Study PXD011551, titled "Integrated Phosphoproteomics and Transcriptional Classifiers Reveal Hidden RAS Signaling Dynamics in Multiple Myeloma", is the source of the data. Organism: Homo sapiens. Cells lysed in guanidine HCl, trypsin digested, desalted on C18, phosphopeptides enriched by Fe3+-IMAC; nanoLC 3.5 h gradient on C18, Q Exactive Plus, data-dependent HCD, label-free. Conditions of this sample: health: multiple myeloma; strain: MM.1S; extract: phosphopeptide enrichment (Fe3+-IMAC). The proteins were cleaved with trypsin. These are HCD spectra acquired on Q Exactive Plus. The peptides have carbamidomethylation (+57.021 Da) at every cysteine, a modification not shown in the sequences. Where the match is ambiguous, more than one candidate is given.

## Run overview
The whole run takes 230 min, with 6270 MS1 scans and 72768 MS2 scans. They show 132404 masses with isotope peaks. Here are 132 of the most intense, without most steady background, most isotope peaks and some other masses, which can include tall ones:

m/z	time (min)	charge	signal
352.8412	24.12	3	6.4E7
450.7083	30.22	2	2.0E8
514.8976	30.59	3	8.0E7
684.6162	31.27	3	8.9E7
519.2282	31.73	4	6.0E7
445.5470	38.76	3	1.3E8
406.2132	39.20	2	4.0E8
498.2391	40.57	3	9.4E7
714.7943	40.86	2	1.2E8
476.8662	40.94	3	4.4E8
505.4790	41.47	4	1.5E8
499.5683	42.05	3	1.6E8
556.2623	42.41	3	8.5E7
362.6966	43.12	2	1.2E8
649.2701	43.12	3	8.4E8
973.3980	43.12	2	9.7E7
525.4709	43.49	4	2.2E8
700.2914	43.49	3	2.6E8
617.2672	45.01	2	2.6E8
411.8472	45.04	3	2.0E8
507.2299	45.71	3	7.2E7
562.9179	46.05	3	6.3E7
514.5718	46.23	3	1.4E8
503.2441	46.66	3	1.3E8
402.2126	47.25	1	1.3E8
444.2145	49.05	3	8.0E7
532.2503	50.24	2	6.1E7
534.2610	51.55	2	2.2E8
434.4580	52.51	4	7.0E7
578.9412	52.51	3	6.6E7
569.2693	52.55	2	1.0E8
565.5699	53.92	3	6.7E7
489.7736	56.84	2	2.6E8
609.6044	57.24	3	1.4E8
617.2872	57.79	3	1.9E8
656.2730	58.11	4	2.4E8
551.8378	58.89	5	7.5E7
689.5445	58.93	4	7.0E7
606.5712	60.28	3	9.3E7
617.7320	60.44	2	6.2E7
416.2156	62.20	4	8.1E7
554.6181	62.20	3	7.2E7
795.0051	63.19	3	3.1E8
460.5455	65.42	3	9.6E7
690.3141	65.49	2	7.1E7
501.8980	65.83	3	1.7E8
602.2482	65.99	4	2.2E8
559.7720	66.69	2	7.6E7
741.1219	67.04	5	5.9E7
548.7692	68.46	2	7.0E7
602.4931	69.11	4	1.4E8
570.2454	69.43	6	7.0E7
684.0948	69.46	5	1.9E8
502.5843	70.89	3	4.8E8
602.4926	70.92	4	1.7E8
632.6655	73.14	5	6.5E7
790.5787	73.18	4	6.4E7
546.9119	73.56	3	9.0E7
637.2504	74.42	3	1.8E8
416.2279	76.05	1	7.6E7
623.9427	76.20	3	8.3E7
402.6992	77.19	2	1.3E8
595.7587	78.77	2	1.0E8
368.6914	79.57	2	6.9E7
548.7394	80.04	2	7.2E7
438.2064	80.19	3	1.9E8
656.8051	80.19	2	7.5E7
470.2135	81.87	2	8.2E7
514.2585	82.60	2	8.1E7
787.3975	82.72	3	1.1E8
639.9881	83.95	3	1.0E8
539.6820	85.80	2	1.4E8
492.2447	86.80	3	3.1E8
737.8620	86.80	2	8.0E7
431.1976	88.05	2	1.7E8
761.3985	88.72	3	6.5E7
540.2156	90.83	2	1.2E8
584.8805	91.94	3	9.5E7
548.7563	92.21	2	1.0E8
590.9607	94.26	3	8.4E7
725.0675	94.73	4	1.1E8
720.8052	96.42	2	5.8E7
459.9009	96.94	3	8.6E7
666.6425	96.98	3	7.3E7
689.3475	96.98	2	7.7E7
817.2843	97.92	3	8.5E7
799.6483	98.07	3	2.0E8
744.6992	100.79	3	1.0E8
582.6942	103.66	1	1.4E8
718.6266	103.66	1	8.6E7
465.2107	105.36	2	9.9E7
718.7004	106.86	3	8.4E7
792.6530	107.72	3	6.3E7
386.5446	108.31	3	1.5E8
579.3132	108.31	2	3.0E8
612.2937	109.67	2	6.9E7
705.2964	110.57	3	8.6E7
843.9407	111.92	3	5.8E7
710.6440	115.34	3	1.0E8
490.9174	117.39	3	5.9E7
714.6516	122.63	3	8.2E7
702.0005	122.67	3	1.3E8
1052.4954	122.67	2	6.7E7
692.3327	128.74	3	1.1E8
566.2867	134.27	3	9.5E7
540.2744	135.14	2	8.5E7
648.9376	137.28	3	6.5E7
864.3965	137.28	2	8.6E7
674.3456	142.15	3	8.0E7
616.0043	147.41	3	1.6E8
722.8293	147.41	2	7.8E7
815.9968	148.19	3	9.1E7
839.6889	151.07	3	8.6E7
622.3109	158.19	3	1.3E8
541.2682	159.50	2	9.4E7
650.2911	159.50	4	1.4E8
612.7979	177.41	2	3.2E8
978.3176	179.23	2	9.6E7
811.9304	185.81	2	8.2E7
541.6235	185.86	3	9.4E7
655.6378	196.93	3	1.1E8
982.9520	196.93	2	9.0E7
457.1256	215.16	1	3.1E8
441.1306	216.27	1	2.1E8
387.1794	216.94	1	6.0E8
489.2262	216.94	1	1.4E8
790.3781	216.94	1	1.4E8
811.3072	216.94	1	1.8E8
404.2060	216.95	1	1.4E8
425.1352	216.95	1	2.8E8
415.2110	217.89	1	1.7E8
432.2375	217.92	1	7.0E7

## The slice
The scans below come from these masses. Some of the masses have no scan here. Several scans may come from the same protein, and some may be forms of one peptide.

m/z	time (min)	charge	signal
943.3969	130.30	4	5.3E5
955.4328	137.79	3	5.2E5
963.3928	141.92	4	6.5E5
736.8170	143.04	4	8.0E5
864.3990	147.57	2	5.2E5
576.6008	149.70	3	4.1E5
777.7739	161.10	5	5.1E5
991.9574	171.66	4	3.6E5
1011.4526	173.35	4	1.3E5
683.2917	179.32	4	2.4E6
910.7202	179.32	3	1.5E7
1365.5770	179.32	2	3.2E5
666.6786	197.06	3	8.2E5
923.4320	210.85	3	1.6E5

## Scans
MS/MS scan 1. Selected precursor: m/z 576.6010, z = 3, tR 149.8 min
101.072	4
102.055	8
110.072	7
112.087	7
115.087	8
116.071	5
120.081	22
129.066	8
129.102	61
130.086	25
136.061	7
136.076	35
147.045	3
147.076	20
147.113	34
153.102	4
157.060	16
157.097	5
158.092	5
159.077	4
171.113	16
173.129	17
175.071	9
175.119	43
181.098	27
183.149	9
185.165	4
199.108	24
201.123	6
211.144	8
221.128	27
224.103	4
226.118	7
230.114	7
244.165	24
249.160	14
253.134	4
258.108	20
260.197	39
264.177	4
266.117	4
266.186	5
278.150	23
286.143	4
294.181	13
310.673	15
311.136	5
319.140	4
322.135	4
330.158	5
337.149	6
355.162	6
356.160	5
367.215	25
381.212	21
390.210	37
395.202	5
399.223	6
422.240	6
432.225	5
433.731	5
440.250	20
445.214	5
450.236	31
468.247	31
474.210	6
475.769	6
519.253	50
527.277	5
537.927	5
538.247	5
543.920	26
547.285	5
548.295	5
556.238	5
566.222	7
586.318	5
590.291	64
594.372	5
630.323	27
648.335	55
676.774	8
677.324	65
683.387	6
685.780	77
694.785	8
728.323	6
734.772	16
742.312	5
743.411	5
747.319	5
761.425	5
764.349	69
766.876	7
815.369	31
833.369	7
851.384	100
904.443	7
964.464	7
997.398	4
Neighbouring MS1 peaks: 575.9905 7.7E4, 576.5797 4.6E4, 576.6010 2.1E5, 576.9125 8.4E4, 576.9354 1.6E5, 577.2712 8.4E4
Peptide: SST(+79.97)PLPTISSSAENTR
Probability correct: 0.70
Also possible: SS(+79.97)TPLPTISSSAENTR - 0.15; S(+79.97)STPLPTISSSAENTR - 0.10
The fragments leave the site open.
Source protein: Lamina-associated polypeptide 2, isoforms beta/gamma (TMPO, P42167)
What each peak is (first sequence):
m/z 102.055: imm(E)
m/z 112.087: imm(R-NH3)
m/z 147.076: a2+
m/z 157.060: b2-H2O+
m/z 158.092: y1-NH3+
m/z 175.071: b2+
m/z 175.119: y1+
m/z 258.108: b3-H3PO4+
m/z 330.158: y6-H2O++
m/z 355.162: b4-H3PO4+
m/z 390.210: y3+
m/z 399.223: int PTIS
m/z 468.247: b5-H3PO4+
m/z 519.253: y4+
m/z 566.222: b5+
m/z 590.291: y5+
m/z 677.324: y6+
m/z 747.319: y7-NH3+
m/z 764.349: y7+
m/z 833.369: y8-H2O+
m/z 851.384: y8+
m/z 964.464: y9+

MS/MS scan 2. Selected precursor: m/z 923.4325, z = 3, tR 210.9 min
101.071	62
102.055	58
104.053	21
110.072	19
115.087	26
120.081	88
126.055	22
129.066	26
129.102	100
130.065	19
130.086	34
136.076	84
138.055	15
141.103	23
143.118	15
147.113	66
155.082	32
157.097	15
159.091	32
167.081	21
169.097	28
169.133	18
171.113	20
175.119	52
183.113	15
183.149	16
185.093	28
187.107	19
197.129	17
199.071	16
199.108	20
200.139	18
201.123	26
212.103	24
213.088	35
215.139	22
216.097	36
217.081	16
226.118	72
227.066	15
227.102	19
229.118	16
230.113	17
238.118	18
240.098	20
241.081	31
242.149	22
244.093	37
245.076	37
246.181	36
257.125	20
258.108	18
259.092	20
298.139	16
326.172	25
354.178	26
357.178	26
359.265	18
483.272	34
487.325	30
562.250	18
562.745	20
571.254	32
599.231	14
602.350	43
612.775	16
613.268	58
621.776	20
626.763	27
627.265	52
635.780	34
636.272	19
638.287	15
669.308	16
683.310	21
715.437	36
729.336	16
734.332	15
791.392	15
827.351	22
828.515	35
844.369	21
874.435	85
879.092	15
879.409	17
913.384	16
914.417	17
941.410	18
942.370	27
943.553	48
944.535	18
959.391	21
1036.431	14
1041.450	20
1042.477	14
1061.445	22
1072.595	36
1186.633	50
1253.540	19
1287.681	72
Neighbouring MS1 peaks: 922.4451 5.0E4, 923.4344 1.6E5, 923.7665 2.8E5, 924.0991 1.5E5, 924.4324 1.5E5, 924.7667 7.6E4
Peptide: QEDKDDLDVT(+79.97)ELTNEDLLDQLVK
Probability correct: 0.99
Source protein: Lamina-associated polypeptide 2, isoforms beta/gamma (TMPO, P42167)
What each peak is:
m/z 101.071: a1+
m/z 102.055: imm(E)
m/z 129.102: y1-H2O+
m/z 130.086: y1-NH3+
m/z 147.113: y1+
m/z 230.113: a2+
m/z 240.098: b2-H2O+
m/z 241.081: b2-NH3+
m/z 246.181: y2+
m/z 258.108: b2+
m/z 357.178: int LDQ
m/z 359.265: y3+
m/z 487.325: y4+
m/z 571.254: b10-H3PO4++
m/z 599.231: b5-NH3+
m/z 602.350: y5+
m/z 635.780: b11-H3PO4++
m/z 715.437: y6+
m/z 827.351: b7-NH3+
m/z 828.515: y7+
m/z 844.369: b7+
m/z 913.384: b15++
m/z 942.370: b8-NH3+
m/z 943.553: y8+
m/z 959.391: b8+
m/z 1041.450: b9-NH3+
m/z 1072.595: y9+
m/z 1186.633: y10+
m/z 1253.540: b21-NH3++
m/z 1287.681: y11+

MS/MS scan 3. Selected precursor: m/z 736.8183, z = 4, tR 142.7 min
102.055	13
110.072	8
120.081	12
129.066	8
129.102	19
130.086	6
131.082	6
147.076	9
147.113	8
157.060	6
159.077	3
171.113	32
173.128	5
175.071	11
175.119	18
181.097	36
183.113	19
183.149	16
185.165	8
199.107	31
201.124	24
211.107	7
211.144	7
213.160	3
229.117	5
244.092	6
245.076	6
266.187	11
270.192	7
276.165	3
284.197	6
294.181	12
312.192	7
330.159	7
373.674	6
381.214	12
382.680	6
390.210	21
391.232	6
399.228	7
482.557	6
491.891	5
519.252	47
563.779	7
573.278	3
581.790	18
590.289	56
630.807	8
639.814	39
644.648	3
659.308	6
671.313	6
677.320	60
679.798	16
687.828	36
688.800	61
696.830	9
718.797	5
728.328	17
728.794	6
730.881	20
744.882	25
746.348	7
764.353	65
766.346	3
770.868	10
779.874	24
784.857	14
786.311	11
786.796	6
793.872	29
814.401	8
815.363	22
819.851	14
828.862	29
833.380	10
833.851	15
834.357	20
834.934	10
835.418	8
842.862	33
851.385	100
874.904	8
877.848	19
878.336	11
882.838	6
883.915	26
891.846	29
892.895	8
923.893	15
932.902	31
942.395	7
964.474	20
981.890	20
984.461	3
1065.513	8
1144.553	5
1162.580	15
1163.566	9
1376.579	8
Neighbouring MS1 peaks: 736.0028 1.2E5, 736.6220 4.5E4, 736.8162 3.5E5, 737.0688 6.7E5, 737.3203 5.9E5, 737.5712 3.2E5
Peptide: LREQGTES(+79.97)RSS(+79.97)T(+79.97)PLPTISSSAENTR
Probability correct: 0.45
Also possible: LREQGTESRS(+79.97)S(+79.97)T(+79.97)PLPTISSSAENTR - 0.30; LREQGTES(+79.97)RS(+79.97)ST(+79.97)PLPTISSSAENTR - 0.05; LREQGT(+79.97)ESRSS(+79.97)T(+79.97)PLPTISSSAENTR - 0.05
The fragments leave the site open.
Source protein: Lamina-associated polypeptide 2, isoforms beta/gamma (TMPO, P42167)
What each peak is (first sequence):
m/z 102.055: imm(E)
m/z 131.082: int GT-CO
m/z 147.076: int SS-CO
m/z 157.060: int SS-H2O
m/z 159.077: int GT
m/z 171.113: int PT-CO
m/z 173.128: int IS-CO
m/z 175.071: int SS
m/z 175.119: y1+
m/z 181.097: int PT-H2O
m/z 183.113: int IS-H2O
m/z 183.149: int PL-CO
m/z 199.107: int PT
m/z 201.124: int IS
m/z 211.144: int PL
m/z 244.092: int EN
m/z 270.192: b2+
m/z 276.165: y2+
m/z 294.181: int LPT-H2O
m/z 312.192: int LPT
m/z 330.159: y6-H2O++
m/z 373.674: y7-H2O++
m/z 382.680: y7++
m/z 390.210: y3+
m/z 519.252: y4+
m/z 563.779: b10-H3PO4++
m/z 573.278: y11-NH3++
m/z 581.790: y11++
m/z 590.289: y5+
m/z 659.308: y6-H2O+
m/z 677.320: y6+
m/z 746.348: y7-H2O+
m/z 764.353: y7+
m/z 786.311: b13-H3PO4++
m/z 814.401: b7+
m/z 833.380: y8-H2O+
m/z 834.357: y8-NH3+
m/z 842.862: b14-H3PO4++
m/z 851.385: y8+
m/z 882.838: b14-H2O++
m/z 891.846: b14++
m/z 964.474: y9+
m/z 981.890: b16-H2O++
m/z 1065.513: y10+
m/z 1144.553: y11-H2O+
m/z 1162.580: y11+
m/z 1376.579: b24-H2O++

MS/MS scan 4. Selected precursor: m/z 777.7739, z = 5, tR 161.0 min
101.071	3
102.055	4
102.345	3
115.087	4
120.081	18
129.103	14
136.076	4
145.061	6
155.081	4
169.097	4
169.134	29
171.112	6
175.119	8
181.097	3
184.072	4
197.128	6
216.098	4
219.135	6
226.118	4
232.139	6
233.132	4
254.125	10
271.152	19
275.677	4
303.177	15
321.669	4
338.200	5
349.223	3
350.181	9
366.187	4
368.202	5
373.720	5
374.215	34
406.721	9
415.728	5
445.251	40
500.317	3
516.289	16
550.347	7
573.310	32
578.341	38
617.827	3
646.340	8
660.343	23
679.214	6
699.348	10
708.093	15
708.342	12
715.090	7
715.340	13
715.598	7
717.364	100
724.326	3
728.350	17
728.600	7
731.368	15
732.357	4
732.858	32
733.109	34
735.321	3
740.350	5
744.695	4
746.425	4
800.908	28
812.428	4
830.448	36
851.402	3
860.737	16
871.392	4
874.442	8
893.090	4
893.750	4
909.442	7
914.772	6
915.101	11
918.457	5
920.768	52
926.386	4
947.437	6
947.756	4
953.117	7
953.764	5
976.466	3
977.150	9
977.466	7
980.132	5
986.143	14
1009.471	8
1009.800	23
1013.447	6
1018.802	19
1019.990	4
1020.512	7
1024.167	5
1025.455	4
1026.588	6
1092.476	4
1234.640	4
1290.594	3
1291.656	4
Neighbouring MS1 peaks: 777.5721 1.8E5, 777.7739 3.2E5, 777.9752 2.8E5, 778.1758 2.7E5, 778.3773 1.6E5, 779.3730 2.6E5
Peptide: NRPPLPAGTN(+0.98)SKGPPDFSS(+79.97)DEEREPTPVLGSGAAAAGR as its M+1 isotope
Probability correct: 0.90
Source protein: Lamina-associated polypeptide 2, isoforms beta/gamma (TMPO, P42167)
What each peak is:
m/z 102.055: imm(E)
m/z 120.081: imm(F)
m/z 145.061: int GS
m/z 155.081: int GP
m/z 169.097: int PA
m/z 169.134: int PV-CO
m/z 171.112: int LG
m/z 175.119: y1+
m/z 197.128: int PV
m/z 216.098: int SGA
m/z 226.118: int PAG
m/z 232.139: y2+
m/z 233.132: b4++
m/z 254.125: b2-NH3+
m/z 271.152: b2+
m/z 303.177: y3+
m/z 321.669: y8-H2O++
m/z 338.200: b6++
m/z 350.181: y9-H2O++
m/z 368.202: b3+
m/z 373.720: b7++
m/z 374.215: y4+
m/z 406.721: y10-H2O++
m/z 415.728: y10++
m/z 445.251: y5+
m/z 516.289: y6+
m/z 550.347: a5+
m/z 573.310: y7+
m/z 578.341: b5+
m/z 617.827: b12++
m/z 646.340: b13++
m/z 660.343: y8+
m/z 699.348: y9-H2O+
m/z 717.364: y9+
m/z 746.425: b7+
m/z 800.908: b16++
m/z 830.448: y10+
m/z 874.442: b17++
m/z 909.442: b18-NH3++
m/z 1018.802: b28+++
m/z 1019.990: y21-H3PO4++

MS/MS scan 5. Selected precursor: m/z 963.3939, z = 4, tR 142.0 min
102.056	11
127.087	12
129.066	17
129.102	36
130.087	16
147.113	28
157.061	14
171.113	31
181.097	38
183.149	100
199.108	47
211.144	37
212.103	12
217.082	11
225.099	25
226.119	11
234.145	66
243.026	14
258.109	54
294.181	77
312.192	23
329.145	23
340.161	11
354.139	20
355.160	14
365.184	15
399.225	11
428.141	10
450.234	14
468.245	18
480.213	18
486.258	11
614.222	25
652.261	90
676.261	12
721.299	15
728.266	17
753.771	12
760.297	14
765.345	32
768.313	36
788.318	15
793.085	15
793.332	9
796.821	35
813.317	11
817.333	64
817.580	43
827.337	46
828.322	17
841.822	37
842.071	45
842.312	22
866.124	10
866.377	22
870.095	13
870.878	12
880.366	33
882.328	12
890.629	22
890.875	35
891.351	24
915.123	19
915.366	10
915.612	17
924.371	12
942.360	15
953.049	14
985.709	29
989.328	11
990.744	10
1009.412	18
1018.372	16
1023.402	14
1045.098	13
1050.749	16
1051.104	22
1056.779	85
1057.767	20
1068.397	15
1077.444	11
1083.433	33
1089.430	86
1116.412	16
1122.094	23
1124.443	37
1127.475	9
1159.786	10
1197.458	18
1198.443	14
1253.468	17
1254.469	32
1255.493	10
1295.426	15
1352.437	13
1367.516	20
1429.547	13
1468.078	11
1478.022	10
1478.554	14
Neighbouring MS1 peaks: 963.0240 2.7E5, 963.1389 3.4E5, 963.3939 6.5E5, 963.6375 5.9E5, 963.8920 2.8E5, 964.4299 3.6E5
Peptide: SSTPLPTISSSAENTRQNGSNDS(+79.97)DRYS(+79.97)DNEEDSK as its M+2 isotope
Probability correct: 0.10
Also possible: SSTPLPTISSSAENTRQNGS(+79.97)NDS(+79.97)DRYSDNEEDSK as its M+2 isotope - 0.05; SSTPLPTIS(+79.97)SSAENTRQNGSNDS(+79.97)DRYSDNEEDSK as its M+2 isotope - 0.05; SSTPLPTISSSAENTRQNGS(+79.97)NDSDRYS(+79.97)DNEEDSK as its M+2 isotope - 0.05
The fragments leave the site open.
Source protein: Lamina-associated polypeptide 2, isoforms beta/gamma (TMPO, P42167), if the peptide is right
What each peak is (first sequence):
m/z 102.056: imm(E)
m/z 129.102: y1-H2O+
m/z 130.087: y1-NH3+
m/z 147.113: y1+
m/z 157.061: b2-H2O+
m/z 234.145: y2+
m/z 258.109: b3-H2O+
m/z 355.160: b4-H2O+
m/z 468.245: b5-H2O+
m/z 486.258: b5+
m/z 721.299: y6+
m/z 753.771: y12-H3PO4++
m/z 989.328: y16++
m/z 1068.397: y9-H3PO4+
m/z 1089.430: y28+++
m/z 1124.443: b30+++

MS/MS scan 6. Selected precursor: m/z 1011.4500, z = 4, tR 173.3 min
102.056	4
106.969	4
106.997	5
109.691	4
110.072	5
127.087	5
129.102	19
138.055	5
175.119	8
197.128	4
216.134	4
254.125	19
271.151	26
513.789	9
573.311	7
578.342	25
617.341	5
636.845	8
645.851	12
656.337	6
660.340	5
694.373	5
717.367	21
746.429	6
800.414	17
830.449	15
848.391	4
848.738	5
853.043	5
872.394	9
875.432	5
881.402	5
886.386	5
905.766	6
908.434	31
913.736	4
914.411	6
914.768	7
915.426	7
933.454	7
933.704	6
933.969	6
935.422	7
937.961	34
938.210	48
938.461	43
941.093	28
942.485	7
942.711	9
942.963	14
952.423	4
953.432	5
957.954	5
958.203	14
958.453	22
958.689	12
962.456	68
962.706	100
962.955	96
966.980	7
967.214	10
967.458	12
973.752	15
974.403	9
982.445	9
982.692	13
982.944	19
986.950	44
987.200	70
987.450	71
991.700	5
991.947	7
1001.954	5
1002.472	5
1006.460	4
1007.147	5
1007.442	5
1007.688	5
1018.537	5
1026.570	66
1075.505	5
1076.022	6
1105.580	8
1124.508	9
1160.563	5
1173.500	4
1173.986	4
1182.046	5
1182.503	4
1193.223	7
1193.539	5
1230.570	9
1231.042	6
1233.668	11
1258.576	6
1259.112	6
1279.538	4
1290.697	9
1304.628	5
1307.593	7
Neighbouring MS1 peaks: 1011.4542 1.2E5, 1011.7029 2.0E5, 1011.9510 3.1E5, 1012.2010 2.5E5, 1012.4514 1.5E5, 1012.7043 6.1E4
Peptide: NRPPLPAGTNSKGPPDFS(+79.97)S(+79.97)DEEREPT(+79.97)PVLGSGAAAAGR
Probability correct: 0.70
Source protein: Lamina-associated polypeptide 2, isoforms beta/gamma (TMPO, P42167), if the peptide is right
What each peak is:
m/z 102.056: imm(E)
m/z 175.119: y1+
m/z 254.125: b2-NH3+
m/z 271.151: b2+
m/z 513.789: y12++
m/z 573.311: y7+
m/z 578.342: b5+
m/z 617.341: b12++
m/z 636.845: b13-H2O++
m/z 645.851: b13++
m/z 660.340: y8+
m/z 694.373: b14++
m/z 717.367: y9+
m/z 746.429: b7+
m/z 800.414: b16++
m/z 830.449: y10+
m/z 875.432: y18-H3PO4++
m/z 913.736: b24+++
m/z 915.426: y18-H2O++
m/z 982.944: y37++++
m/z 986.950: p-H3PO4++++
m/z 987.200: p-H3PO4++++ 13C
m/z 987.450: p-H3PO4++++ 13C2
m/z 991.947: b19-H3PO4++
m/z 1018.537: b10+
m/z 1026.570: y12+
m/z 1105.580: b11+
m/z 1173.500: y22-H3PO4++
m/z 1233.668: b12+
m/z 1279.538: y24-H3PO4++
m/z 1290.697: b13+
m/z 1304.628: y14+

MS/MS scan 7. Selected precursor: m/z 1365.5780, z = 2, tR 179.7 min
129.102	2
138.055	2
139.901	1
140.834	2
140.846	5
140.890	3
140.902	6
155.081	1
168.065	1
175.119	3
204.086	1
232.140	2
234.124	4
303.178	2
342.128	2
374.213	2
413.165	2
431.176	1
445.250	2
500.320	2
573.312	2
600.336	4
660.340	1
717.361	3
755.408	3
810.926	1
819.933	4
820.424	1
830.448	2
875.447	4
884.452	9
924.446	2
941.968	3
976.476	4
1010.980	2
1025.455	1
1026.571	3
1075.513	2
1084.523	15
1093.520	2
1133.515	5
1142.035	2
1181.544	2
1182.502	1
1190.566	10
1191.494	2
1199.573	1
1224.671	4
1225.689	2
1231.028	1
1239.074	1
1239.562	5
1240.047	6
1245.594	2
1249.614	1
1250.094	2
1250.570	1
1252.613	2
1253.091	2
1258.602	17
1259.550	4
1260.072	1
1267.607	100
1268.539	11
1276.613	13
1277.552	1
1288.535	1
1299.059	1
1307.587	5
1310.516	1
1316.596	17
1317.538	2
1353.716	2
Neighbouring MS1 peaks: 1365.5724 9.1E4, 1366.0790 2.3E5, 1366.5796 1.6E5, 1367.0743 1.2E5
Peptide: GPPDFS(+79.97)S(+79.97)DEEREPTPVLGSGAAAAGR
Probability correct: 0.99
Source protein: Lamina-associated polypeptide 2, isoforms beta/gamma (TMPO, P42167)
What each peak is:
m/z 155.081: b2+
m/z 175.119: y1+
m/z 232.140: y2+
m/z 234.124: b3-H2O+
m/z 303.178: y3+
m/z 374.213: y4+
m/z 445.250: y5+
m/z 573.312: y7+
m/z 660.340: y8+
m/z 717.361: y9+
m/z 755.408: y16++
m/z 810.926: y17-H2O++
m/z 819.933: y17++
m/z 830.448: y10+
m/z 875.447: y18-H2O++
m/z 884.452: y18++
m/z 941.968: y19++
m/z 976.476: y20-H3PO4++
m/z 1025.455: y20++
m/z 1026.571: y12+
m/z 1133.515: y22-H3PO4++
m/z 1182.502: y22++
m/z 1224.671: y14+
m/z 1239.562: y24-H3PO4++
m/z 1288.535: y24++
m/z 1316.596: p-H3PO4++
m/z 1353.716: y15+

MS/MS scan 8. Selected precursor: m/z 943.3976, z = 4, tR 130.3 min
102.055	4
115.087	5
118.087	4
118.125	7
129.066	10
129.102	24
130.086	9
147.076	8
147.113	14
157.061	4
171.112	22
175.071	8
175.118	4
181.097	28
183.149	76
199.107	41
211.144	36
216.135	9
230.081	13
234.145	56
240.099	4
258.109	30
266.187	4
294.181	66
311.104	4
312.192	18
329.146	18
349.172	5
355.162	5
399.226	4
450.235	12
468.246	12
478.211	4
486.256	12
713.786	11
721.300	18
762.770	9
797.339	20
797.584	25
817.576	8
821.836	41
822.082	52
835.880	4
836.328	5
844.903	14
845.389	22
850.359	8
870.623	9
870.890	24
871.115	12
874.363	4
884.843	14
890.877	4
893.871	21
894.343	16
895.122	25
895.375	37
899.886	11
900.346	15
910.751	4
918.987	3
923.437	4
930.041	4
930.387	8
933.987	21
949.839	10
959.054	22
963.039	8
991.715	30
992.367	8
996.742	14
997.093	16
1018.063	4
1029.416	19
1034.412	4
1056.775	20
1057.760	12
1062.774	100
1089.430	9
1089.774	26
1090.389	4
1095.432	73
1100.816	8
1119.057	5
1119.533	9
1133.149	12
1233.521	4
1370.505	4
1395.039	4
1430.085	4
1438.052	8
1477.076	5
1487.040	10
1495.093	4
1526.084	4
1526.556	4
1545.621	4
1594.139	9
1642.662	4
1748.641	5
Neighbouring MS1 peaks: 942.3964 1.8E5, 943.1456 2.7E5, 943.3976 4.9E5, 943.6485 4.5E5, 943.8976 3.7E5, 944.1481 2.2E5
Peptide: SSTPLPTISSSAENTRQNGSN(+0.98)DSDRY(+79.97)SDNEEDSK as its M+1 isotope
Probability correct: 0.45
Also possible: SSTPLPTISSSAENTRQN(+0.98)GSNDSDRY(+79.97)SDNEEDSK as its M+1 isotope - 0.30
Source protein: Lamina-associated polypeptide 2, isoforms beta/gamma (TMPO, P42167), if the peptide is right
What each peak is (first sequence):
m/z 102.055: imm(E)
m/z 129.102: y1-H2O+
m/z 130.086: y1-NH3+
m/z 147.076: a2+
m/z 147.113: y1+
m/z 157.061: b2-H2O+
m/z 175.071: b2+
m/z 216.135: y2-H2O+
m/z 234.145: y2+
m/z 258.109: b3-H2O+
m/z 294.181: int TPL-H2O
m/z 312.192: int TPL
m/z 349.172: y3+
m/z 355.162: b4-H2O+
m/z 399.226: int STPL
m/z 468.246: b5-H2O+
m/z 478.211: y4+
m/z 486.256: b5+
m/z 721.300: y6+
m/z 762.770: y12++
m/z 836.328: y7+
m/z 874.363: y31++++
m/z 949.839: y16++
m/z 991.715: y26+++
m/z 1029.416: y27+++
m/z 1095.432: y29+++
m/z 1133.149: y30+++
m/z 1594.139: y28++
m/z 1642.662: y29++

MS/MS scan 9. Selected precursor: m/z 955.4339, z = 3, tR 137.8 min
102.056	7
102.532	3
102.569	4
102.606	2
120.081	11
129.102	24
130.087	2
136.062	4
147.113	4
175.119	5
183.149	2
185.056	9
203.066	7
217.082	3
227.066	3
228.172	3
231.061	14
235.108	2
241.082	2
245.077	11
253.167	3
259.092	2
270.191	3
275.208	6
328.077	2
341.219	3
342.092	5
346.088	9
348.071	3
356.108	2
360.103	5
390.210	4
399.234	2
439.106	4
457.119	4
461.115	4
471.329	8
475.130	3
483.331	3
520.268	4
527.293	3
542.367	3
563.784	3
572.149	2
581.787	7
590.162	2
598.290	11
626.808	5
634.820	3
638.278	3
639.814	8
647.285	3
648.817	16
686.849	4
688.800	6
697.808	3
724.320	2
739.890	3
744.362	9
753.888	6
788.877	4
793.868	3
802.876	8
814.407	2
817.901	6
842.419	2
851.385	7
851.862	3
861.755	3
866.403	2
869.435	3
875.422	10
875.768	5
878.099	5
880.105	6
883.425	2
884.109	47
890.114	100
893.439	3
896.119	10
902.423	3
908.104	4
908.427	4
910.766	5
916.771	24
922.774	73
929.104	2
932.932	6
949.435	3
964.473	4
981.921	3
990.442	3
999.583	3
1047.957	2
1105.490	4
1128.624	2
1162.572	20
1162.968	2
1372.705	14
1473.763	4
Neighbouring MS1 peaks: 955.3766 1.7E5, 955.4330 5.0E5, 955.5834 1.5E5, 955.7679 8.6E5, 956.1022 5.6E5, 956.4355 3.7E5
Peptide: LREQGTES(+79.97)RSS(+79.97)TPLPTISSSAENTR
Probability correct: 0.50
Also possible: LREQGTES(+79.97)RSST(+79.97)PLPTISSSAENTR - 0.15; LREQGTES(+79.97)RS(+79.97)STPLPTISSSAENTR - 0.10; LREQGTESRS(+79.97)S(+79.97)TPLPTISSSAENTR - 0.10
The fragments leave the site open.
Source protein: Lamina-associated polypeptide 2, isoforms beta/gamma (TMPO, P42167)
What each peak is (first sequence):
m/z 102.056: imm(E)
m/z 175.119: y1+
m/z 253.167: b2-NH3+
m/z 270.191: b2+
m/z 390.210: y3+
m/z 399.234: b3+
m/z 520.268: b9-H3PO4++
m/z 527.293: b4+
m/z 563.784: b10-H3PO4++
m/z 581.787: y11++
m/z 647.285: b11-H3PO4++
m/z 686.849: y13++
m/z 697.808: b12-H3PO4++
m/z 802.876: b14-H3PO4++
m/z 814.407: b7+
m/z 851.385: y8+
m/z 851.862: b14++
m/z 883.425: b8-H3PO4+
m/z 922.774: p-H3PO4+++
m/z 949.435: p-H2O+++
m/z 964.473: y9+
m/z 1162.572: y11+
m/z 1372.705: y13+
m/z 1473.763: y14+

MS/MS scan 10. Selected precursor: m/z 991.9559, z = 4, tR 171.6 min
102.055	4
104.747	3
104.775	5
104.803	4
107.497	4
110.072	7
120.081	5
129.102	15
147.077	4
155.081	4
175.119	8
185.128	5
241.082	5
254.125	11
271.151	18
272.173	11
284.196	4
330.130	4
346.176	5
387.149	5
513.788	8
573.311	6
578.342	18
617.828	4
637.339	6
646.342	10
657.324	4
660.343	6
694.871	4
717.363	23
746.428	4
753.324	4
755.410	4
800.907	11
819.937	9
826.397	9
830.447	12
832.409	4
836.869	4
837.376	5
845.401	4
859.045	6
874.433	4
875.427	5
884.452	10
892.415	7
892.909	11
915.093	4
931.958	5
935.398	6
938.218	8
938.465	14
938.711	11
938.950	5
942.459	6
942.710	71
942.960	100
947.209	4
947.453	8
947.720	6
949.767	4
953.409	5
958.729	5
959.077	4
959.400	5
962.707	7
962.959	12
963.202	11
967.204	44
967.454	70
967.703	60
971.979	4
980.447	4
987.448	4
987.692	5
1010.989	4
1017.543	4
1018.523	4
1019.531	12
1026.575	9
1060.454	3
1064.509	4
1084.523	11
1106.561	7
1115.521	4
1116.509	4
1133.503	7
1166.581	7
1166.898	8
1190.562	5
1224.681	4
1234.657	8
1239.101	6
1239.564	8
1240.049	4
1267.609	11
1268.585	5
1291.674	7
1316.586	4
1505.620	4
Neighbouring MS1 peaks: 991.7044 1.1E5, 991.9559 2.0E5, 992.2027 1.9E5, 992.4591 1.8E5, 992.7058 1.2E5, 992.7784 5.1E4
Peptide: NRPPLPAGTN(+0.98)S(+79.97)KGPPDFS(+79.97)SDEEREPTPVLGSGAAAAGR as its M+1 isotope
Probability correct: 0.80
Source protein: Lamina-associated polypeptide 2, isoforms beta/gamma (TMPO, P42167), if the peptide is right
What each peak is:
m/z 102.055: imm(E)
m/z 120.081: imm(F)
m/z 175.119: y1+
m/z 254.125: b2-NH3+
m/z 271.151: b2+
m/z 513.788: y12++
m/z 573.311: y7+
m/z 578.342: b5+
m/z 637.339: b13-H3PO4++
m/z 657.324: y20+++
m/z 660.343: y8+
m/z 717.363: y9+
m/z 746.428: b7+
m/z 755.410: y16++
m/z 819.937: y17++
m/z 830.447: y10+
m/z 884.452: y18++
m/z 967.204: p-H3PO4++++
m/z 967.454: p-H3PO4++++ 13C
m/z 967.703: p-H3PO4++++ 13C2
m/z 987.448: p-NH3++++
m/z 987.692: p-NH3++++ 13C
m/z 1019.531: b10+
m/z 1026.575: y12+
m/z 1133.503: y22-H2O++
m/z 1224.681: y14+
m/z 1240.049: y24-NH3++
m/z 1316.586: y26-H2O++

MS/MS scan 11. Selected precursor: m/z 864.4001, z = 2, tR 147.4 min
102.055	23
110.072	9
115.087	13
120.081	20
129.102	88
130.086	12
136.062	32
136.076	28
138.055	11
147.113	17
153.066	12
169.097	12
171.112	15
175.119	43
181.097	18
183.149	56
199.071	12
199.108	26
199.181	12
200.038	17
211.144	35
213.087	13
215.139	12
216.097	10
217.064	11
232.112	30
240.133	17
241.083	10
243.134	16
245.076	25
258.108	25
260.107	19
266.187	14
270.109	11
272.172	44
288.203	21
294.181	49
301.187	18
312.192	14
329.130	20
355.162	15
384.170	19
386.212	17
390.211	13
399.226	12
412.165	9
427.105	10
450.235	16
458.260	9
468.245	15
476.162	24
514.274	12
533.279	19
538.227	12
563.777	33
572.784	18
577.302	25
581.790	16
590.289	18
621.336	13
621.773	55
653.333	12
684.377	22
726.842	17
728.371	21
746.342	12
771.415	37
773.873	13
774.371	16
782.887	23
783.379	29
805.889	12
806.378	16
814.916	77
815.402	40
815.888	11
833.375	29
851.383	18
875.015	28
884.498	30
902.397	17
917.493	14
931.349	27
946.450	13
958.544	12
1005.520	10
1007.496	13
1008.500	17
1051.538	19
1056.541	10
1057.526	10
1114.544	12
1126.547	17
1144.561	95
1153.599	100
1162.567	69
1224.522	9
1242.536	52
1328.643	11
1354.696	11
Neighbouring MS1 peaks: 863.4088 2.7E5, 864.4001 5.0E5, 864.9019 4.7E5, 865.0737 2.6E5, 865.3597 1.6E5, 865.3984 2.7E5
Peptide: SSTPLPTISSS(+79.97)AENTR
Probability correct: 0.45
Also possible: SSTPLPTISS(+79.97)SAENTR - 0.35; SSTPLPTIS(+79.97)SSAENTR - 0.15
The fragments leave the site open.
Source protein: Lamina-associated polypeptide 2, isoforms beta/gamma (TMPO, P42167)
What each peak is (first sequence):
m/z 102.055: imm(E)
m/z 175.119: y1+
m/z 258.108: b3-H2O+
m/z 294.181: int TPL-H2O
m/z 312.192: int TPL
m/z 355.162: b4-H2O+
m/z 390.211: y3+
m/z 399.226: int STPL
m/z 468.245: b5-H2O+
m/z 572.784: y11-H3PO4++
m/z 590.289: y5+
m/z 621.773: y11++
m/z 726.842: y13++
m/z 728.371: y14-H3PO4++
m/z 746.342: y7-H3PO4+
m/z 815.402: p-H3PO4++
m/z 833.375: y8-H3PO4+
m/z 931.349: y8+
m/z 946.450: y9-H3PO4+
m/z 1144.561: y11-H3PO4+
m/z 1224.522: y11-H2O+
m/z 1242.536: y11+
m/z 1354.696: y13-H3PO4+

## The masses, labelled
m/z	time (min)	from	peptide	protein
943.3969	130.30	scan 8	SSTPLPTISSSAENTRQNGSN(+0.98)DSDRY(+79.97)SDNEEDSK as its M+1 isotope (only a guess)	TMPO, if the peptide is right
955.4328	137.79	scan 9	LREQGTES(+79.97)RSS(+79.97)TPLPTISSSAENTR (site uncertain)	TMPO
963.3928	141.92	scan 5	SSTPLPTISSSAENTRQNGSNDS(+79.97)DRYS(+79.97)DNEEDSK as its M+2 isotope (only a guess)	TMPO, if the peptide is right
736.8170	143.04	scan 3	LREQGTES(+79.97)RSS(+79.97)T(+79.97)PLPTISSSAENTR (site uncertain)	TMPO
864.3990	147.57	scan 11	SSTPLPTISSS(+79.97)AENTR (site uncertain)	TMPO
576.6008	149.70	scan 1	SST(+79.97)PLPTISSSAENTR (site uncertain)	TMPO
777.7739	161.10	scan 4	NRPPLPAGTN(+0.98)SKGPPDFSS(+79.97)DEEREPTPVLGSGAAAAGR as its M+1 isotope	TMPO
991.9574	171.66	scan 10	NRPPLPAGTN(+0.98)S(+79.97)KGPPDFS(+79.97)SDEEREPTPVLGSGAAAAGR as its M+1 isotope (uncertain)	TMPO, if the peptide is right
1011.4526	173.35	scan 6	NRPPLPAGTNSKGPPDFS(+79.97)S(+79.97)DEEREPT(+79.97)PVLGSGAAAAGR (uncertain)	TMPO, if the peptide is right
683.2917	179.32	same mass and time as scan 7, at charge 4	GPPDFS(+79.97)S(+79.97)DEEREPTPVLGSGAAAAGR	TMPO
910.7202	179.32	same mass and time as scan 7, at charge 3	GPPDFS(+79.97)S(+79.97)DEEREPTPVLGSGAAAAGR	TMPO
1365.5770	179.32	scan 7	GPPDFS(+79.97)S(+79.97)DEEREPTPVLGSGAAAAGR	TMPO
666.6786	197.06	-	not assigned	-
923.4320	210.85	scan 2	QEDKDDLDVT(+79.97)ELTNEDLLDQLVK	TMPO

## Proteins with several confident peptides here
- Scans 1, 2, 3, 4, 7, 9 and 11: 5 peptides of Lamina-associated polypeptide 2, isoforms beta/gamma (TMPO, P42167). These scans cover residues 49-86, 104-126 and 149-173 of its 454 residues. Scans 5, 6, 8 and 10 may belong here too.